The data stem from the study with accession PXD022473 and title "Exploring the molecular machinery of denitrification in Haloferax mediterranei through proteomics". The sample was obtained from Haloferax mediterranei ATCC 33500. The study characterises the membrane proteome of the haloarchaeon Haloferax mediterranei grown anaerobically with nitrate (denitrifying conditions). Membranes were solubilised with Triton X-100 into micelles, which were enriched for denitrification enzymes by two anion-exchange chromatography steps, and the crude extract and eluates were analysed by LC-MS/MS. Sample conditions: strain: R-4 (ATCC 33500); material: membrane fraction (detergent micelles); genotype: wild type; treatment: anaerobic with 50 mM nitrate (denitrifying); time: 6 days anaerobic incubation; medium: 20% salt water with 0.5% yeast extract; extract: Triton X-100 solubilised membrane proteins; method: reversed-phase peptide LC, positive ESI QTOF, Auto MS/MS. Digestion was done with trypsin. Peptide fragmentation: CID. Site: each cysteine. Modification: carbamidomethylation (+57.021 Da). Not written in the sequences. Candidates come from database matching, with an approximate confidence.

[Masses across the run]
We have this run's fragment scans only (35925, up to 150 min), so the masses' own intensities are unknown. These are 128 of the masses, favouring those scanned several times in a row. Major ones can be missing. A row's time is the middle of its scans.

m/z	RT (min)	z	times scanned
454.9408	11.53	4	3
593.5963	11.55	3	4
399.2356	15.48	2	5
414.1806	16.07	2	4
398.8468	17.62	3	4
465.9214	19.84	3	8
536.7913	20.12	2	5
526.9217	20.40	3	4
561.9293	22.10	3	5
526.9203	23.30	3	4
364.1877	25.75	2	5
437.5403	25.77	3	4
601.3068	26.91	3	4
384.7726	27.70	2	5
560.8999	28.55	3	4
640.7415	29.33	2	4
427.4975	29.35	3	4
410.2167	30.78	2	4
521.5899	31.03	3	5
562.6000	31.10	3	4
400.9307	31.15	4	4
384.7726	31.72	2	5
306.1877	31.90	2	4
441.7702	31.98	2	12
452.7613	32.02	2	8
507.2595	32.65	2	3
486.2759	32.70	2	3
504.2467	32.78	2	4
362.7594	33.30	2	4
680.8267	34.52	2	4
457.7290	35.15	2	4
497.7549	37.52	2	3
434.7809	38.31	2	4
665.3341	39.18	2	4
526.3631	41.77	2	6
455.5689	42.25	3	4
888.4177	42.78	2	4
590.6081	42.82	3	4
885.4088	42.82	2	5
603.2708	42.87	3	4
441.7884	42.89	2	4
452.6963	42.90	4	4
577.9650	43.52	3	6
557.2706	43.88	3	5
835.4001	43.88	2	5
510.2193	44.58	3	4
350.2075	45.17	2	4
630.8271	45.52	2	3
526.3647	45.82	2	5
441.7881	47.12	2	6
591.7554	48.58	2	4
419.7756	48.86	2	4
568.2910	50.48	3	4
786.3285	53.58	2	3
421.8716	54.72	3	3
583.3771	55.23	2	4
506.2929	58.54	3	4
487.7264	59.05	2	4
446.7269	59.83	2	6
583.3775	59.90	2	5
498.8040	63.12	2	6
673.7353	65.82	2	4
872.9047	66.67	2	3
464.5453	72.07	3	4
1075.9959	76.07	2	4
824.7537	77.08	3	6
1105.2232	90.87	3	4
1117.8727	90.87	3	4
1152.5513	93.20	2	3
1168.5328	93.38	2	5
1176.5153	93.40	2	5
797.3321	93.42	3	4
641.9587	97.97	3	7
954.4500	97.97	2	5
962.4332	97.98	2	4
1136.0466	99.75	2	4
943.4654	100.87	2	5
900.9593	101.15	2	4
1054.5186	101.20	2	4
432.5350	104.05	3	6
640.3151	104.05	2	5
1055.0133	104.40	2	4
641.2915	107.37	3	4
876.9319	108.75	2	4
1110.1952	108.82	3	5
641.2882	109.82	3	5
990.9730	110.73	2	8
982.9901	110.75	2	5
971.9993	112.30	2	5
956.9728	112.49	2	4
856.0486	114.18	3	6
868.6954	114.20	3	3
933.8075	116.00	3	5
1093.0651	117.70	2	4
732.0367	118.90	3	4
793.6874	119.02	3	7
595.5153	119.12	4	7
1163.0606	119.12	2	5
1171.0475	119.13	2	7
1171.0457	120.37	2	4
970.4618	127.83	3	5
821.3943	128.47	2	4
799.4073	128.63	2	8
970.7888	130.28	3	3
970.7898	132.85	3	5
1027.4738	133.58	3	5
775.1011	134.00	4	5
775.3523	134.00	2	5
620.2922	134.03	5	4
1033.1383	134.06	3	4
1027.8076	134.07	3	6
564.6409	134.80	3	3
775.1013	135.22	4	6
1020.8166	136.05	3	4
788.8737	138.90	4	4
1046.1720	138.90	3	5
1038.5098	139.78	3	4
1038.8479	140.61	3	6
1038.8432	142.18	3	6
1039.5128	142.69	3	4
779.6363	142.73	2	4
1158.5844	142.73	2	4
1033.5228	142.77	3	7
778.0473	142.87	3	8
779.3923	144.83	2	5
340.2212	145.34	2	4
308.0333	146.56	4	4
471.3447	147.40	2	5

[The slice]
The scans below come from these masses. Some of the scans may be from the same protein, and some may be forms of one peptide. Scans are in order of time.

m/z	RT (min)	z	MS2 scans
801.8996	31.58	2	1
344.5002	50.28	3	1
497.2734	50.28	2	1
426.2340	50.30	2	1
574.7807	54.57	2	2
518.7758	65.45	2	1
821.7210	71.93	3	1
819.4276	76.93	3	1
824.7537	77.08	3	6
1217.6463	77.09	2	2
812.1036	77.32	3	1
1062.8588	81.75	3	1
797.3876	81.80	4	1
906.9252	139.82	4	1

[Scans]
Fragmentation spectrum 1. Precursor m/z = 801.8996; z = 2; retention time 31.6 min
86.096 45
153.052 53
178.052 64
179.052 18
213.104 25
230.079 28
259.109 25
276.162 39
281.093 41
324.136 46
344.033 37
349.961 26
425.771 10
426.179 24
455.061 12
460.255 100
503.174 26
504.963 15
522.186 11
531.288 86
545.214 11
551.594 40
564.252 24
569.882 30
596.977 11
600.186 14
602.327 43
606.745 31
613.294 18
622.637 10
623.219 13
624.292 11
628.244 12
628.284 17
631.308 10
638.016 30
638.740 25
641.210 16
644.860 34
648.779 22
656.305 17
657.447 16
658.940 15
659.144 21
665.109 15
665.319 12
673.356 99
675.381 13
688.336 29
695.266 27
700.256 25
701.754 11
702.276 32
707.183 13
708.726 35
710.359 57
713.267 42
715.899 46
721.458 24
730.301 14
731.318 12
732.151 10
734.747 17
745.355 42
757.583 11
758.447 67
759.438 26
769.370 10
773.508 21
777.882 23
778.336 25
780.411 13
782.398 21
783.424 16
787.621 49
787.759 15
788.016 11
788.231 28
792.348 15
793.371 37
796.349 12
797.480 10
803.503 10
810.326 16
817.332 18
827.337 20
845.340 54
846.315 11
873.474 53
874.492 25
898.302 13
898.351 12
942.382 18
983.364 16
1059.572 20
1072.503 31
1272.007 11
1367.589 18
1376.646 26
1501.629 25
Fragment ions: 276.162 y2 +TR, 460.255 y4 +PS, 531.288 y5 +A, 602.327 y6 +A, 673.356 y7 +A, 873.474 y9 +SI, 745.355 y15^2, 545.214 b5, 730.301 b7 +NA, 817.332 b8 +S, 1072.503 b11 +IAA, 713.267 b7-17, 793.371 prec-17^2, 86.096 L/I immonium
Best hit: IN[Deamidated]NSDNASIAAAPSTR
Confidence in the match: 0.50
Could also be: INN[Deamidated]SDNASIAAAPSTR 0.30

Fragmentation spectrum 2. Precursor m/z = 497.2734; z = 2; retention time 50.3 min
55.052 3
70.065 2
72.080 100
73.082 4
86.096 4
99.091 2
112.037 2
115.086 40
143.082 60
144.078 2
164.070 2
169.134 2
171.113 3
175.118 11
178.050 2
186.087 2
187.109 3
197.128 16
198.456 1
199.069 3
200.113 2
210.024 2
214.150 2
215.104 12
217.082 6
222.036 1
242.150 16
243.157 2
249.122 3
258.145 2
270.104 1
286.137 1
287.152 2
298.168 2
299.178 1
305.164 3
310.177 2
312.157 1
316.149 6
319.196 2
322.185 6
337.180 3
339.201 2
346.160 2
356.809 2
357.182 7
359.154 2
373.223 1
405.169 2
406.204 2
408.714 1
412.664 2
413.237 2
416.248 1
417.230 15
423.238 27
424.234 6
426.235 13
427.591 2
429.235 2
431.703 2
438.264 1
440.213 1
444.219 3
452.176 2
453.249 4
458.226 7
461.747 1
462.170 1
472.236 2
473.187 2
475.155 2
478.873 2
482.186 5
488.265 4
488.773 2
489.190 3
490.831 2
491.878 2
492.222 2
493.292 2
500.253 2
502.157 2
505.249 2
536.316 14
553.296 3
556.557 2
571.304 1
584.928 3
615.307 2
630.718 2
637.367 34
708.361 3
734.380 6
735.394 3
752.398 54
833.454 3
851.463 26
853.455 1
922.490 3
Fragment ions: 175.118 y1 +R, 322.185 y2 +F, 423.238 y3 +T, 536.316 y4 +L, 637.367 y5 +T, 752.398 y6 +D, 851.463 y7 +V, 426.235 y7^2, 922.490 y8 +A, 461.747 y8^2, 143.082 b2 +AA, 242.150 b3 +V, 357.182 b4 +D, 458.226 b5 +T, 571.304 b6 +L, 305.164 y2-17, 406.204 y3-17, 310.177 y5-18^2, 734.380 y6-18, 833.454 y7-18, 417.230 y7-18^2, 453.249 y8-17^2, 440.213 b5-18, 553.296 b6-18, 115.086 a2, 488.265 prec-18^2, 171.113 internal-AV, 187.109 internal-VD-28, 215.104 internal-VD, 217.082 internal-DT, 249.122 internal-TF, 316.149 internal-VDT, 429.235 internal-VDTL, 72.080 V immonium, 86.096 L/I immonium, 73.082 V immonium iso1
Best hit: AAVDTLTFR
Confidence in the match: 0.99
Could also be: none close

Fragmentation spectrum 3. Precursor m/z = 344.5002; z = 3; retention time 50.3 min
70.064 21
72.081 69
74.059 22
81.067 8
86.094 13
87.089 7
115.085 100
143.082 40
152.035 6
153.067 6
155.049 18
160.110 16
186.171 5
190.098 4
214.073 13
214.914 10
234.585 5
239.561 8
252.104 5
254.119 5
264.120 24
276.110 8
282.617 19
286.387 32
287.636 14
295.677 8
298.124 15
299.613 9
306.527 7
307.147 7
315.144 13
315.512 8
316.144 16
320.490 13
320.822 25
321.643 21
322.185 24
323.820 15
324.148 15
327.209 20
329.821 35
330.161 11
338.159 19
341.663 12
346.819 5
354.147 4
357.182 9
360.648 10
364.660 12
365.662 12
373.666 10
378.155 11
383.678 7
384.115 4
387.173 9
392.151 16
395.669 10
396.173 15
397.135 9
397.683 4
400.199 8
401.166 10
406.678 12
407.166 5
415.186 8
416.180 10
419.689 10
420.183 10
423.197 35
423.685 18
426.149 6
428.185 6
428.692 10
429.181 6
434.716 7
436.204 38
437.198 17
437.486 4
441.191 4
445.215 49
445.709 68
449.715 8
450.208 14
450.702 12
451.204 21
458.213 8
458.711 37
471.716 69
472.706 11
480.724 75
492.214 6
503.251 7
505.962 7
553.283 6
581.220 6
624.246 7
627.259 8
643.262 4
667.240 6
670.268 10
Fragment ions: no ion series assigned
Best hit: no confident match

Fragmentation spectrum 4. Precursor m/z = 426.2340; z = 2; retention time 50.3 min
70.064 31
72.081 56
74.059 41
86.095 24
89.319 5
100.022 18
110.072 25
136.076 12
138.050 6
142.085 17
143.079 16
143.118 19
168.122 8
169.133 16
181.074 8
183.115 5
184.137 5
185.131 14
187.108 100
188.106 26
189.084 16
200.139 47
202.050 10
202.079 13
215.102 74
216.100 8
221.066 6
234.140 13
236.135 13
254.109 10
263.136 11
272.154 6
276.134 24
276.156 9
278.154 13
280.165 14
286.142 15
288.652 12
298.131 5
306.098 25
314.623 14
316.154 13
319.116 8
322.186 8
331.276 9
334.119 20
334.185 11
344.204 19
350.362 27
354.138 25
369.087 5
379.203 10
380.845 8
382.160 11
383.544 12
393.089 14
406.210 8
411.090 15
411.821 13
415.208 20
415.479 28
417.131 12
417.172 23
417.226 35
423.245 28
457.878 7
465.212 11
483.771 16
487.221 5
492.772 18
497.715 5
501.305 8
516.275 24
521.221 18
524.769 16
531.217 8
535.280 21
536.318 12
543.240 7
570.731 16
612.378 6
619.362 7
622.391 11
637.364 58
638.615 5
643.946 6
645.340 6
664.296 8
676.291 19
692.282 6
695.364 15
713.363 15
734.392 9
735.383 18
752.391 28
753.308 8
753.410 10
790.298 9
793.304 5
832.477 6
Compared with scan 2, the neutral mass is about 142.08 Da lighter. Recurring here: scan 2's y2, y4, y5 and y6. Moved by the same mass: scan 2's b4 to 215.102 (b2 here).
Fragment ions: 322.186 y2 +FR, 536.318 y4 +LT, 637.364 y5 +T, 752.391 y6 +D, 215.102 b2 +VD, 406.210 y3-17, 187.108 a2, 417.226 prec-18^2, 72.081 V immonium, 74.059 T immonium, 86.095 L/I immonium
Best hit: VDTLTFR
Confidence in the match: 0.60
Could also be: none close

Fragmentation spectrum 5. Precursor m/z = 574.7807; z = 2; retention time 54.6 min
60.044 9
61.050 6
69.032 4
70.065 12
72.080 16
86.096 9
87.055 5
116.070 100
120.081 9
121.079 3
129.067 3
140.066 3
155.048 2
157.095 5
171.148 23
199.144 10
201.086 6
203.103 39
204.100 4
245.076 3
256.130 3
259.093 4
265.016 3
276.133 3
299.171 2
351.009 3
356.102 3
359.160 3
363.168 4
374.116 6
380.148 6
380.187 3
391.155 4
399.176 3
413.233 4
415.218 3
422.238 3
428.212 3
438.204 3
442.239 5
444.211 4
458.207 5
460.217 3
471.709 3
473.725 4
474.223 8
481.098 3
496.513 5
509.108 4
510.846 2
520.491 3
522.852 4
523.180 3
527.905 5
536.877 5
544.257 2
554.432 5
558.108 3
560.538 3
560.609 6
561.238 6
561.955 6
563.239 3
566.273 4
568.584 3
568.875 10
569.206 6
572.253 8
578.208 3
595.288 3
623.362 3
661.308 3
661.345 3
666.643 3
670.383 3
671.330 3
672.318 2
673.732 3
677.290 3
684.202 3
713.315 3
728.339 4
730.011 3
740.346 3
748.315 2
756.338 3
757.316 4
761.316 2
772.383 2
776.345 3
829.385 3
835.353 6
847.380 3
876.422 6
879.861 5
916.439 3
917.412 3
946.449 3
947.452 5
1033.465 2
Fragment ions: 116.070 y1 +P, 203.103 y2 +S, 199.144 b2 +VV, 572.253 b5 +DEE, 671.330 b6 +V, 728.339 b7 +G, 946.449 b9 +FA, 1033.465 b10 +S, 256.130 y3-18, 460.217 y5-18, 171.148 a2, 544.257 a5, 566.273 prec-17^2, 157.095 internal-VG, 245.076 internal-DE, 259.093 internal-EE, 276.133 internal-GFA, 363.168 internal-GFAS, 374.116 internal-DEE, 60.044 S immonium, 70.065 P immonium, 72.080 V immonium, 120.081 F immonium
Best hit: VVDEEVGFASP
Confidence in the match: 0.98
Could also be: none close

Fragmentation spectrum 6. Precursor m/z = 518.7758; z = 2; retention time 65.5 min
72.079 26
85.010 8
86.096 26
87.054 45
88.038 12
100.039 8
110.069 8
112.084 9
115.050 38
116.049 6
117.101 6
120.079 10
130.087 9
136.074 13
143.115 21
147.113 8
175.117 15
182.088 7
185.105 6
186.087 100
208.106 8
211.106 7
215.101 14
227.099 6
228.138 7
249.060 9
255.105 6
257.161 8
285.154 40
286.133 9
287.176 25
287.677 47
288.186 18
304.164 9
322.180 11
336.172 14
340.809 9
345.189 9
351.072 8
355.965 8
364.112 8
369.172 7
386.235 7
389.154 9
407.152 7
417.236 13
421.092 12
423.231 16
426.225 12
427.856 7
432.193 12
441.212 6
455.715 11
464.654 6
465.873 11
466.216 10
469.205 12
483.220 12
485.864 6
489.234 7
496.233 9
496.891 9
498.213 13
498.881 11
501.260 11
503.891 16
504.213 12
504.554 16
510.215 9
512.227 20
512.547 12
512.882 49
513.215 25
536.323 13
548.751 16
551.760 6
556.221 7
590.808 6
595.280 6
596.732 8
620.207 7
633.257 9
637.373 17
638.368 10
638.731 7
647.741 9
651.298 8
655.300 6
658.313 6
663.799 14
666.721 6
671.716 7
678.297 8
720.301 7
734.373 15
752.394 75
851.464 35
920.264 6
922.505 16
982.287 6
Against scan 2, the neutral mass is about 43.00 Da heavier. The peaks in common include that scan's y1, y3, y4, y5, y6, y7 and y8. Shifted by that mass: scan 2's b2 to 186.087, b3 to 285.154.
Fragment ions: 175.117 y1 +R, 423.231 y3 +TF, 536.323 y4 +L, 637.373 y5 +T, 752.394 y6 +D, 851.464 y7 +V, 922.505 y8 +A, 115.050 b1 +[Carbamyl]-A, 186.087 b2 +A, 285.154 b3 +V, 734.373 y6-18, 417.236 y7-18^2, 483.220 b5-18, 87.054 a1, 257.161 a3, 72.079 V immonium, 86.096 L/I immonium, 88.038 D immonium, 120.079 F immonium
Best hit: [Carbamyl]-AAVDTLTFR
Confidence in the match: 0.90
Could also be: none close

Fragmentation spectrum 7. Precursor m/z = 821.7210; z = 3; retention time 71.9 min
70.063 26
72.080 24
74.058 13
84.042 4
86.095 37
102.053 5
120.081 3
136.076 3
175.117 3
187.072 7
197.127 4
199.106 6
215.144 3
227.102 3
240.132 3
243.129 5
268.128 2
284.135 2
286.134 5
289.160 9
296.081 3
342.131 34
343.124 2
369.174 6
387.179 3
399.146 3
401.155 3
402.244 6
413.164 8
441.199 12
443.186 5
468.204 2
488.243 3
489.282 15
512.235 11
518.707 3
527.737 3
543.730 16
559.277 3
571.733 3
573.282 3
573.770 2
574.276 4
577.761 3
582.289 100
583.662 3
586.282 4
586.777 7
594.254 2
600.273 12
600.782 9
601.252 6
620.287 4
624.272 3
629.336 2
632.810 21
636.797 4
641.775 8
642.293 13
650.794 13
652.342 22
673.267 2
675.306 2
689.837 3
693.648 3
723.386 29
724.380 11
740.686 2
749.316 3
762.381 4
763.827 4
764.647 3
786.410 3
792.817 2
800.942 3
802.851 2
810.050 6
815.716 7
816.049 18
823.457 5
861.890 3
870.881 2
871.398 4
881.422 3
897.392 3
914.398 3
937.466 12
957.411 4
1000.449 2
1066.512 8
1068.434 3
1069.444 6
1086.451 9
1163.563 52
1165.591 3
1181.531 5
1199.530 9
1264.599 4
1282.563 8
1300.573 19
Fragment ions: 175.117 y1 +R, 289.160 y2 +N, 402.244 y3 +I, 489.282 y4 +S, 652.342 y5 +Y, 723.386 y6 +A, 937.466 y8 +DV, 1066.512 y9 +E, 1163.563 y10 +P, 582.289 y10^2, 1264.599 y11 +T, 632.810 y11^2, 187.072 b2 +EG, 957.411 b9, 1086.451 b10 +E, 543.730 b10^2, 1199.530 b11 +L, 600.273 b11^2, 1300.573 b12 +T, 650.794 b12^2, 763.827 b14^2 +PE, 870.881 b16^2 +DV, 573.282 y10-18^2, 573.770 y10-17^2, 268.128 b3-18, 369.174 b4-18, 1068.434 b10-18, 1181.531 b11-18, 1282.563 b12-18, 642.293 b12-17^2, 861.890 b16-18^2, 897.392 b17-18^2, 102.053 a1, 815.716 prec-18^3, 816.049 prec-17^3, 199.106 internal-TP, 227.102 internal-PE, 342.131 internal-PED, 441.199 internal-PEDV, 512.235 internal-PEDVA, 70.063 P immonium, 72.080 V immonium, 86.095 L/I immonium, 120.081 F immonium, 136.076 Y immonium
Best hit: EGVTFHNGDELTPEDVAYSINR
Confidence in the match: 0.99
Could also be: none close

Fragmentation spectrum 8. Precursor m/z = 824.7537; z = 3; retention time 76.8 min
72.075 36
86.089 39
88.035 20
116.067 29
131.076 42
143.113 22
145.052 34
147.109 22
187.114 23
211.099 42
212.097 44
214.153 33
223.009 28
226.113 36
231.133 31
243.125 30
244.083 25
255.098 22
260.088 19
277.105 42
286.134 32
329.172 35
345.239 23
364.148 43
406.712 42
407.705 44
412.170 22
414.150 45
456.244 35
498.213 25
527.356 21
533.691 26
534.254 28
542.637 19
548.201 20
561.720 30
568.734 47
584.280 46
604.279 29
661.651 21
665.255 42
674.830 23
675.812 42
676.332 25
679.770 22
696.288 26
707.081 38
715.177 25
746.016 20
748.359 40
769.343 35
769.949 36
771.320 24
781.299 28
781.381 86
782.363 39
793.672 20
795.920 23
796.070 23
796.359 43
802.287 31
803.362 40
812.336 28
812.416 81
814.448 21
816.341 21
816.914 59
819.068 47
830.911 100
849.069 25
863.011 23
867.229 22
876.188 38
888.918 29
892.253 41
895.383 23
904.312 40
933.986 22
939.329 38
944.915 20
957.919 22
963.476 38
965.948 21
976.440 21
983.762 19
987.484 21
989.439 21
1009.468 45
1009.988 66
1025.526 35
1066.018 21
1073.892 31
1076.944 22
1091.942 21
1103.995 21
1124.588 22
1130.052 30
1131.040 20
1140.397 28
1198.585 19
Fragment ions: 812.416 y7, 406.712 y7^2, 456.244 y8^2 +V, 1025.526 y9 +N, 1124.588 y10 +V, 888.918 y16^2, 1066.018 y19^2 +LLQ, 1130.052 y20^2 +Q, 819.068 prec-17^3
Best hit: VNQLLQGETDVIVNVPPQEVSR and a calcium ion in place of two protons (+37.947 Da), position not fixed by the fragments
Confidence in the match: 0.40
Could also be: none close

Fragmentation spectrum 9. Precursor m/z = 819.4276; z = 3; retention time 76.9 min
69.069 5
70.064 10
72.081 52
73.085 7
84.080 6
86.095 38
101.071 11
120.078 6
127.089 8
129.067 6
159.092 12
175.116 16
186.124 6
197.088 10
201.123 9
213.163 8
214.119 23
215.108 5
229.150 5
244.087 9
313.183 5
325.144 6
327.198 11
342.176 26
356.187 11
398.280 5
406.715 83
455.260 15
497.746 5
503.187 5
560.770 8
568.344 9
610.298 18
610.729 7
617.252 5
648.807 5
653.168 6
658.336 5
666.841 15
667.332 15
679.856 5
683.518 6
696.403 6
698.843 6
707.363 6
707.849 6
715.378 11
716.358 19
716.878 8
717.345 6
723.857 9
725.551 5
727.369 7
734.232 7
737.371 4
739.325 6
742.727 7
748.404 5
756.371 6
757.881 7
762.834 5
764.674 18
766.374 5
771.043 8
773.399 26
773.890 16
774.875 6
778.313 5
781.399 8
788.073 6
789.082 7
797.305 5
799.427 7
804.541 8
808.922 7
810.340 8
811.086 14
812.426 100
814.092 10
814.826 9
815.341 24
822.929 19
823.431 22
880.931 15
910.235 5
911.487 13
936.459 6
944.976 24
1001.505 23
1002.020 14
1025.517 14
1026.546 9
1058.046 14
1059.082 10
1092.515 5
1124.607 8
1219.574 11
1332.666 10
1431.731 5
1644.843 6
Fragment ions: 175.116 y1 +R, 715.378 y6, 812.426 y7 +P, 406.715 y7^2, 911.487 y8 +V, 1025.517 y9 +N, 1124.607 y10 +V, 880.931 y16^2, 944.976 y17^2 +Q, 1001.505 y18^2 +L, 1058.046 y19^2 +L, 214.119 b2 +VN, 342.176 b3 +Q, 455.260 b4 +L, 568.344 b5 +L, 696.403 b6 +Q, 1219.574 b11, 1332.666 b12 +I, 1431.731 b13 +V, 1644.843 b15 +NV, 936.459 y17-17^2, 197.088 b2-17, 325.144 b3-17, 186.124 a2, 313.183 internal-VNV, 327.198 internal-IVN, 70.064 P immonium, 72.081 V immonium, 86.095 L/I immonium, 101.071 Q immonium, 73.085 V immonium iso1
Best hit: VNQLLQGETDVIVNVPPQEVSR with a sodium ion in place of a proton (+21.982 Da) (unlocalised)
Confidence in the match: 0.90
Could also be: none close

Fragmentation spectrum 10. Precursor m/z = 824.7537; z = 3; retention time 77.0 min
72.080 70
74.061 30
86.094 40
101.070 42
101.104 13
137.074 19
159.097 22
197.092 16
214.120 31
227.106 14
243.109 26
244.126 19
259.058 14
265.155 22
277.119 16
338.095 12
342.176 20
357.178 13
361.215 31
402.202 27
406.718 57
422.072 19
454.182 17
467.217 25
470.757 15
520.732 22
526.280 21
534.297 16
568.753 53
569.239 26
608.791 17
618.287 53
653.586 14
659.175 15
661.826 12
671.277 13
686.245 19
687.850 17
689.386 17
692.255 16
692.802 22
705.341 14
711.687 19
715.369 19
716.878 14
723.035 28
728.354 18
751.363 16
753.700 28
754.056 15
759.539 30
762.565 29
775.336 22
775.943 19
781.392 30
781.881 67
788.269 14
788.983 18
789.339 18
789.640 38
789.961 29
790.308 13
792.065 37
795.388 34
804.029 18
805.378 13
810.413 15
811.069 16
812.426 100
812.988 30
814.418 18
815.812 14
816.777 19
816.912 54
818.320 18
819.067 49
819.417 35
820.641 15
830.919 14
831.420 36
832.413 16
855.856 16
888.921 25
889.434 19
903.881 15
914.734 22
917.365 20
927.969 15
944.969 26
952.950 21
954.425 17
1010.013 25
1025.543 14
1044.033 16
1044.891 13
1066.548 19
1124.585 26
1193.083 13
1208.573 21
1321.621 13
Fragment ions: 361.215 y3 +VSR, 715.369 y6 +PQE, 812.426 y7 +P, 406.718 y7^2, 1025.543 y9 +NV, 1124.585 y10 +V, 888.921 y16^2, 952.950 y17^2 +Q, 214.120 b2 +VN, 342.176 b3 +Q, 795.388 y7-17, 197.092 b2-17, 819.067 prec-17^3, 357.178 internal-QEV, 72.080 V immonium, 74.061 T immonium, 86.094 L/I immonium, 101.070 Q immonium
Best hit: VNQLLQGETDVIVNVPPQEVSR with a calcium ion in place of two protons (+37.947 Da); the site is not settled
Confidence in the match: 0.40
Could also be: none close

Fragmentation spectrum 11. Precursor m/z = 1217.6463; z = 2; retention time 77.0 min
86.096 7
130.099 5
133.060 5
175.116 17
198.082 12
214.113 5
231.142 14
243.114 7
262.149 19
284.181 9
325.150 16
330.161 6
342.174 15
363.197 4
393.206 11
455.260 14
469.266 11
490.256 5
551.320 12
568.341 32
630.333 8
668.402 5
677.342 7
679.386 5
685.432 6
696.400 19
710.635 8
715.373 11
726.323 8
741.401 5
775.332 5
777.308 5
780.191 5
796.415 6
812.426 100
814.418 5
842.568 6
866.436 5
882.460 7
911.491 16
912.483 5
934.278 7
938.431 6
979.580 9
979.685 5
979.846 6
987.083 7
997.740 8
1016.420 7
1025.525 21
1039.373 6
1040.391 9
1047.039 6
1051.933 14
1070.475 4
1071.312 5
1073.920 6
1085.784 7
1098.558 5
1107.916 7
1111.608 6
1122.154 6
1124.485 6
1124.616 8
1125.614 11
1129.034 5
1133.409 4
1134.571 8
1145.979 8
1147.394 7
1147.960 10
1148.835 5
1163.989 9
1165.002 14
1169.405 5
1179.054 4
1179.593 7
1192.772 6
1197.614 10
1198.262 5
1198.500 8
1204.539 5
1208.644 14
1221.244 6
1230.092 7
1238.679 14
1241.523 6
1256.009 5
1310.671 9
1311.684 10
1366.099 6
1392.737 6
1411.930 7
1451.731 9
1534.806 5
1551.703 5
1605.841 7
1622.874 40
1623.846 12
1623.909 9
Against scan 9, the neutral mass is about 21.98 Da lighter. Shared peaks include that scan's b5, b6, y1, y6, y7, y8, y9 and y10. Moved by the same mass: that scan's b11 to 1197.614, b12 to 1310.671, b15 to 1622.874.
Fragment ions: 175.116 y1 +R, 262.149 y2 +S, 490.256 y4 +EV, 715.373 y6 +PQ, 812.426 y7 +P, 911.491 y8 +V, 1025.525 y9 +N, 1124.616 y10 +V, 342.174 b3 +VNQ, 455.260 b4 +L, 568.341 b5 +L, 696.400 b6 +Q, 882.460 b8 +GE, 1098.558 b10 +TD, 1197.614 b11 +V, 1310.671 b12 +I, 1622.874 b15 +VNV, 1534.806 y14-18, 325.150 b3-17, 551.320 b5-17, 679.386 b6-17, 1179.593 b11-18, 1392.737 b13-17, 1605.841 b15-17, 668.402 a6, 1208.644 prec-18^2, 86.096 L/I immonium, 1125.614 y10 iso1, 1311.684 b12 iso1
Best hit: VNQLLQGETDVIVNVPPQEVSR
Confidence in the match: 0.99
Could also be: none close

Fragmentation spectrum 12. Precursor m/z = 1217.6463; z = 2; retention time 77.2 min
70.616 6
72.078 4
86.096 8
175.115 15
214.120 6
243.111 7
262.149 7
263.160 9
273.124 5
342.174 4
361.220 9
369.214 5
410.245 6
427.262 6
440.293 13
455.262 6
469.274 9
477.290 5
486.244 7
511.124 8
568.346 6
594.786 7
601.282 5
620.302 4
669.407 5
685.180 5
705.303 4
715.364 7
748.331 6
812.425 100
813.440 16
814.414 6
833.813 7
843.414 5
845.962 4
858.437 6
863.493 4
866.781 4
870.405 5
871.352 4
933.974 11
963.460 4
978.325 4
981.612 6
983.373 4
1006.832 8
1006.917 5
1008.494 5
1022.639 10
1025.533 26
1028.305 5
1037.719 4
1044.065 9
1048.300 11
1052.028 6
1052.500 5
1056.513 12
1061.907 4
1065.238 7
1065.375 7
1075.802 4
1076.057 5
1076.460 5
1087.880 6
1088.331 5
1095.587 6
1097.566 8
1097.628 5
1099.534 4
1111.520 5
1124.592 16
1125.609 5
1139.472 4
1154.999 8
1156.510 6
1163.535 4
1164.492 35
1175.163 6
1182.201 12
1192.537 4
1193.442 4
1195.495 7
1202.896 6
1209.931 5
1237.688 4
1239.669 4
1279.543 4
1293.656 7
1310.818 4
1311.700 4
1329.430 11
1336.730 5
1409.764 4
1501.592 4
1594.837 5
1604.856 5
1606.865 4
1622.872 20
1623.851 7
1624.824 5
Same precursor as scan 11 and at about the same time. Shared peaks include that scan's b4, b5, b15, y2, y6, y7, y9 and y10.
Fragment ions: 262.149 y2 +SR, 361.220 y3 +V, 715.364 y6 +PQE, 812.425 y7 +P, 1025.533 y9 +NV, 1124.592 y10 +V, 1237.688 y11 +I, 933.974 y17^2, 214.120 b2 +VN, 342.174 b3 +Q, 455.262 b4 +L, 568.346 b5 +L, 1409.764 b13, 1622.872 b15 +NV, 601.282 y5-17, 1008.494 y9-17, 1293.656 b12-17, 1604.856 b15-18, 469.274 internal-NQLL, 72.078 V immonium, 86.096 L/I immonium
Best hit: VNQLLQGETDVIVNVPPQEVSR
Confidence in the match: 0.99
Could also be: none close

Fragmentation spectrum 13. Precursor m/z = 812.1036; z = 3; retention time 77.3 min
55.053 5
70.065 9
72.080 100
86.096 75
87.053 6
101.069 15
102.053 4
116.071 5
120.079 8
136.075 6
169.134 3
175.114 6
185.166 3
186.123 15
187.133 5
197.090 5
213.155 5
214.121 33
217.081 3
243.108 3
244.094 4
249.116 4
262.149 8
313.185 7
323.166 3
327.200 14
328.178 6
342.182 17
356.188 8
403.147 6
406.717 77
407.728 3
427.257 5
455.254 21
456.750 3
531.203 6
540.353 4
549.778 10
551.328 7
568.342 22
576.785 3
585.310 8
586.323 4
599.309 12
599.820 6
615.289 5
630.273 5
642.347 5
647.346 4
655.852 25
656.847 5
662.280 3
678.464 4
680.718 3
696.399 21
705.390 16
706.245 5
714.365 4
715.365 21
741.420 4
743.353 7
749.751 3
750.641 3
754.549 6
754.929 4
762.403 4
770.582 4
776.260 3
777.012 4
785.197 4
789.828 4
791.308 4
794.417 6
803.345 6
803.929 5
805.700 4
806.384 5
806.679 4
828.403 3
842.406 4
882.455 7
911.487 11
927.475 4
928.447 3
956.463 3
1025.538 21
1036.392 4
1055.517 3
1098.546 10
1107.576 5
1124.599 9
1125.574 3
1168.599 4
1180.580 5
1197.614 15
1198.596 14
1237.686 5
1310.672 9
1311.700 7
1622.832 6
The same neutral mass as scan 11, in a different charge state and at about the same time. Recurring here: that scan's b11, b12, y1, y2, y6, y8, y9 and y10.
Fragment ions: 175.114 y1 +R, 262.149 y2 +S, 715.365 y6, 406.717 y7^2 +P, 911.487 y8 +V, 1025.538 y9 +N, 1124.599 y10 +V, 1237.686 y11 +I, 214.121 b2 +VN, 342.182 b3 +Q, 455.254 b4 +L, 568.342 b5 +L, 696.399 b6 +Q, 882.455 b8 +GE, 1098.546 b10 +TD, 1197.614 b11 +V, 1310.672 b12 +I, 794.417 y7-18, 1107.576 y10-17, 197.090 b2-17, 551.328 b5-17, 1180.580 b11-17, 186.123 a2, 217.081 internal-TD, 243.108 internal-NQ, 313.185 internal-VNV, 327.200 internal-IVN, 356.188 internal-NQL, 403.147 internal-GETD, 70.065 P immonium, 72.080 V immonium, 86.096 L/I immonium, 101.069 Q immonium, 102.053 E immonium
Best hit: VNQLLQGETDVIVNVPPQEVSR
Confidence in the match: 0.99
Could also be: none close

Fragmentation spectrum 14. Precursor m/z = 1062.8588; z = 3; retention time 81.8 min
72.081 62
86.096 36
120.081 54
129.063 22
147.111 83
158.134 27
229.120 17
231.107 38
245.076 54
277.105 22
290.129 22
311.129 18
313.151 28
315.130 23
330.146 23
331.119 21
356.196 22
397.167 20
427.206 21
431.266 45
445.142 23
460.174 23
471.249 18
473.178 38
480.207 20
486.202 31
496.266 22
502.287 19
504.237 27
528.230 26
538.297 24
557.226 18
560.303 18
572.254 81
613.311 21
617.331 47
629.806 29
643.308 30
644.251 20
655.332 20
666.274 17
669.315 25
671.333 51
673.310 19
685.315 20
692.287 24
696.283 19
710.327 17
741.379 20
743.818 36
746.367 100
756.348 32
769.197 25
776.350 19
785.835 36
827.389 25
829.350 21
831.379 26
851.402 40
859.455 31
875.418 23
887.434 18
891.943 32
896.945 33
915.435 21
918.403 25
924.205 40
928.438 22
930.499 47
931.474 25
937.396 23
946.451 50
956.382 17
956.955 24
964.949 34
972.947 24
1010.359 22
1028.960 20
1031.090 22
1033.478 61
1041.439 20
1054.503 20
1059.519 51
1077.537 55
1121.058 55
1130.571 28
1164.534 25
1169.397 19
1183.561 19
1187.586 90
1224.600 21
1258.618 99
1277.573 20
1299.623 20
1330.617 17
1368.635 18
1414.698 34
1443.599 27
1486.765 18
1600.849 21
Compared with scan 5, this peptide measures about 2038.01 Da heavier. Shared peaks include scan 5's b5, b6, b9 and b10.
Fragment ions: 147.111 y1 +K, 431.266 y4 +NAV, 560.303 y5 +E, 617.331 y6 +G, 746.367 y7 +E, 859.455 y8 +I, 930.499 y9 +A, 1059.519 y10 +E, 1130.571 y11 +A, 1187.586 y12 +G, 629.806 y13^2 +A, 1414.698 y15 +GV, 1077.537 y22^2, 1121.058 y23^2 +S, 572.254 b5, 671.333 b6 +V, 875.418 b8 +GF, 946.451 b9 +A, 1033.478 b10 +S, 1258.618 b12 +PQ, 1299.623 y27-17^2, 710.327 b7-18, 928.438 b9-18, 1443.599 b14-17, 229.120 internal-EV, 245.076 internal-DE, 313.151 internal-SPQ, 315.130 internal-ENA, 72.081 V immonium, 86.096 L/I immonium, 120.081 F immonium
Best hit: VVDEEVGFASPQSDQLAGVAGAEAIEGENAVK
Confidence in the match: 0.99
Could also be: none close

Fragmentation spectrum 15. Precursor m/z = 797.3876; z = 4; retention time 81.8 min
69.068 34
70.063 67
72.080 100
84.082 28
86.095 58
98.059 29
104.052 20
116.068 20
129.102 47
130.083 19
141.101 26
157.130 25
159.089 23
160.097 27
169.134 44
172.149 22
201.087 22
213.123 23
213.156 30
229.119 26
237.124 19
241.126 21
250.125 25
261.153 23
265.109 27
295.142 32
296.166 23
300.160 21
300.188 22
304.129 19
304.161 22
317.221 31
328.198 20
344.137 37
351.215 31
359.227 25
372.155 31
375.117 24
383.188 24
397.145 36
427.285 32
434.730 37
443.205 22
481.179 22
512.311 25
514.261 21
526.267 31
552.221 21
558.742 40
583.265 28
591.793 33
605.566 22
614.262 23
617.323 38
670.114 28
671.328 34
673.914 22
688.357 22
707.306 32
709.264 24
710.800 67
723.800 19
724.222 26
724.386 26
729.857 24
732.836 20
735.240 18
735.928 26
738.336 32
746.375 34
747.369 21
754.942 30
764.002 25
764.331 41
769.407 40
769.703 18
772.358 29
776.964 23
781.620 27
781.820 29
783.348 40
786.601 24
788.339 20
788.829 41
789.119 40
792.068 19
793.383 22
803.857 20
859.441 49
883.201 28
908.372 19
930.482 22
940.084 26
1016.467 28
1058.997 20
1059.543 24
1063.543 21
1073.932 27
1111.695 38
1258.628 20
Same neutral mass as scan 14, at another charge and at about the same time. Recurring here: that scan's b6, y6, y7, y8, y9 and y10.
Fragment ions: 317.221 y3 +AVK, 617.323 y6 +GEN, 746.375 y7 +E, 859.441 y8 +I, 930.482 y9 +A, 1059.543 y10 +E, 1258.628 y13 +AGA, 443.205 b4, 671.328 b6 +EV, 129.102 y1-18, 300.188 y3-17, 300.160 y6-18^2, 296.166 b3-18, 70.063 P immonium, 72.080 V immonium, 84.082 K-17 immonium, 86.095 L/I immonium
Best hit: VVDEEVGFASPQSDQLAGVAGAEAIEGENAVK
Confidence in the match: 0.90
Could also be: none close

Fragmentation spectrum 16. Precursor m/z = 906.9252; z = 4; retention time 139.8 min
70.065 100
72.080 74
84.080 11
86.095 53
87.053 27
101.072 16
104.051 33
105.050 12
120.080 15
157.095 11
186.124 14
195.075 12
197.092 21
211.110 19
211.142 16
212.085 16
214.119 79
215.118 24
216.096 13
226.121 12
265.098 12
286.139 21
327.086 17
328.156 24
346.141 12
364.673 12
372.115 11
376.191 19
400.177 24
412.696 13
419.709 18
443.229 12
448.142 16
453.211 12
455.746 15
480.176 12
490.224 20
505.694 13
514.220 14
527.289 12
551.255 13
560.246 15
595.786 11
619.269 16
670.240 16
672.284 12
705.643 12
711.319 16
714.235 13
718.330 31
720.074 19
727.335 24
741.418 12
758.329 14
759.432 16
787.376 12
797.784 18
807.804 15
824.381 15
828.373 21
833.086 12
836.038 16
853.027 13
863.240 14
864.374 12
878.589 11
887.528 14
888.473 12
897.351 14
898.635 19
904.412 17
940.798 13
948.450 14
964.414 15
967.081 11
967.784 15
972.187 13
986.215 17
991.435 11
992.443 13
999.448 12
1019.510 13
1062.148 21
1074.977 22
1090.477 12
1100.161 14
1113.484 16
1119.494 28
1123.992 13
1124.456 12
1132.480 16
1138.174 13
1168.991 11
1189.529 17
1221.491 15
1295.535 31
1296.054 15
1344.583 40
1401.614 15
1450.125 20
Fragment ions: 490.224 y4, 619.269 y5 +E, 718.330 y6 +V, 904.412 y7 +W, 991.435 y8 +S, 1119.494 y9 +Q, 560.246 y9^2, 1113.484 y18^2, 1344.583 y22^2, 214.119 b2 +VN, 328.156 b3 +N, 727.335 b7, 824.381 b8 +P, 551.255 y9-18^2, 1168.991 y19-18^2, 197.092 b2-17, 1019.510 b10-17, 186.124 a2, 286.139 internal-DGL, 400.177 internal-NDGL, 70.065 P immonium, 72.080 V immonium, 84.080 K-17 immonium, 86.095 L/I immonium, 87.053 N immonium, 104.051 M immonium, 120.080 F immonium, 992.443 y8 iso1
Best hit: VNNDGLNPIVFSEFATYLDVM[Oxidation]QQSWVENNDK plus a sodium ion in place of a proton (+21.982 Da), site not determined
Confidence in the match: 0.40
Could also be: none close

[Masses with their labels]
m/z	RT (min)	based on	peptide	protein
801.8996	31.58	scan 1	IN[Deamidated]NSDNASIAAAPSTR (uncertain)	dppA, if the peptide is right
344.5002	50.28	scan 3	unknown	-
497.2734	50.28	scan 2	AAVDTLTFR	dppA
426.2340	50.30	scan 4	VDTLTFR (uncertain)	dppA, if the peptide is right
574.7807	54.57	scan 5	VVDEEVGFASP	dppA
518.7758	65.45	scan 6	[Carbamyl]-AAVDTLTFR	dppA
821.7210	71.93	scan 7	EGVTFHNGDELTPEDVAYSINR	dppA
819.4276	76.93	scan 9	VNQLLQGETDVIVNVPPQEVSR and a sodium ion in place of a proton (+21.982 Da), position not fixed by the fragments	dppA
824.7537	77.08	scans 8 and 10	VNQLLQGETDVIVNVPPQEVSR with a calcium ion in place of two protons (+37.947 Da); the site is not settled (only a guess)	dppA, if the peptide is right
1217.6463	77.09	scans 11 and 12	VNQLLQGETDVIVNVPPQEVSR	dppA
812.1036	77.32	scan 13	VNQLLQGETDVIVNVPPQEVSR	dppA
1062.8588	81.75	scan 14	VVDEEVGFASPQSDQLAGVAGAEAIEGENAVK	dppA
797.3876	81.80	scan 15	VVDEEVGFASPQSDQLAGVAGAEAIEGENAVK	dppA
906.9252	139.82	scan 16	VNNDGLNPIVFSEFATYLDVM[Oxidation]QQSWVENNDK with a sodium ion in place of a proton (+21.982 Da); the site is not settled (only a guess)	dppA, if the peptide is right

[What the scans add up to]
- Scans 2, 5, 6, 7, 9, 11, 12, 13, 14 and 15: 5 peptides of ABC-type dipeptide/oligopeptide/nickel transport system, substrate binding protein (dppA, I3R7C1). These scans cover residues 128-181, 249-257 and 266-287 of its 541 residues. Scans 1, 4, 8, 10 and 16 may belong here too.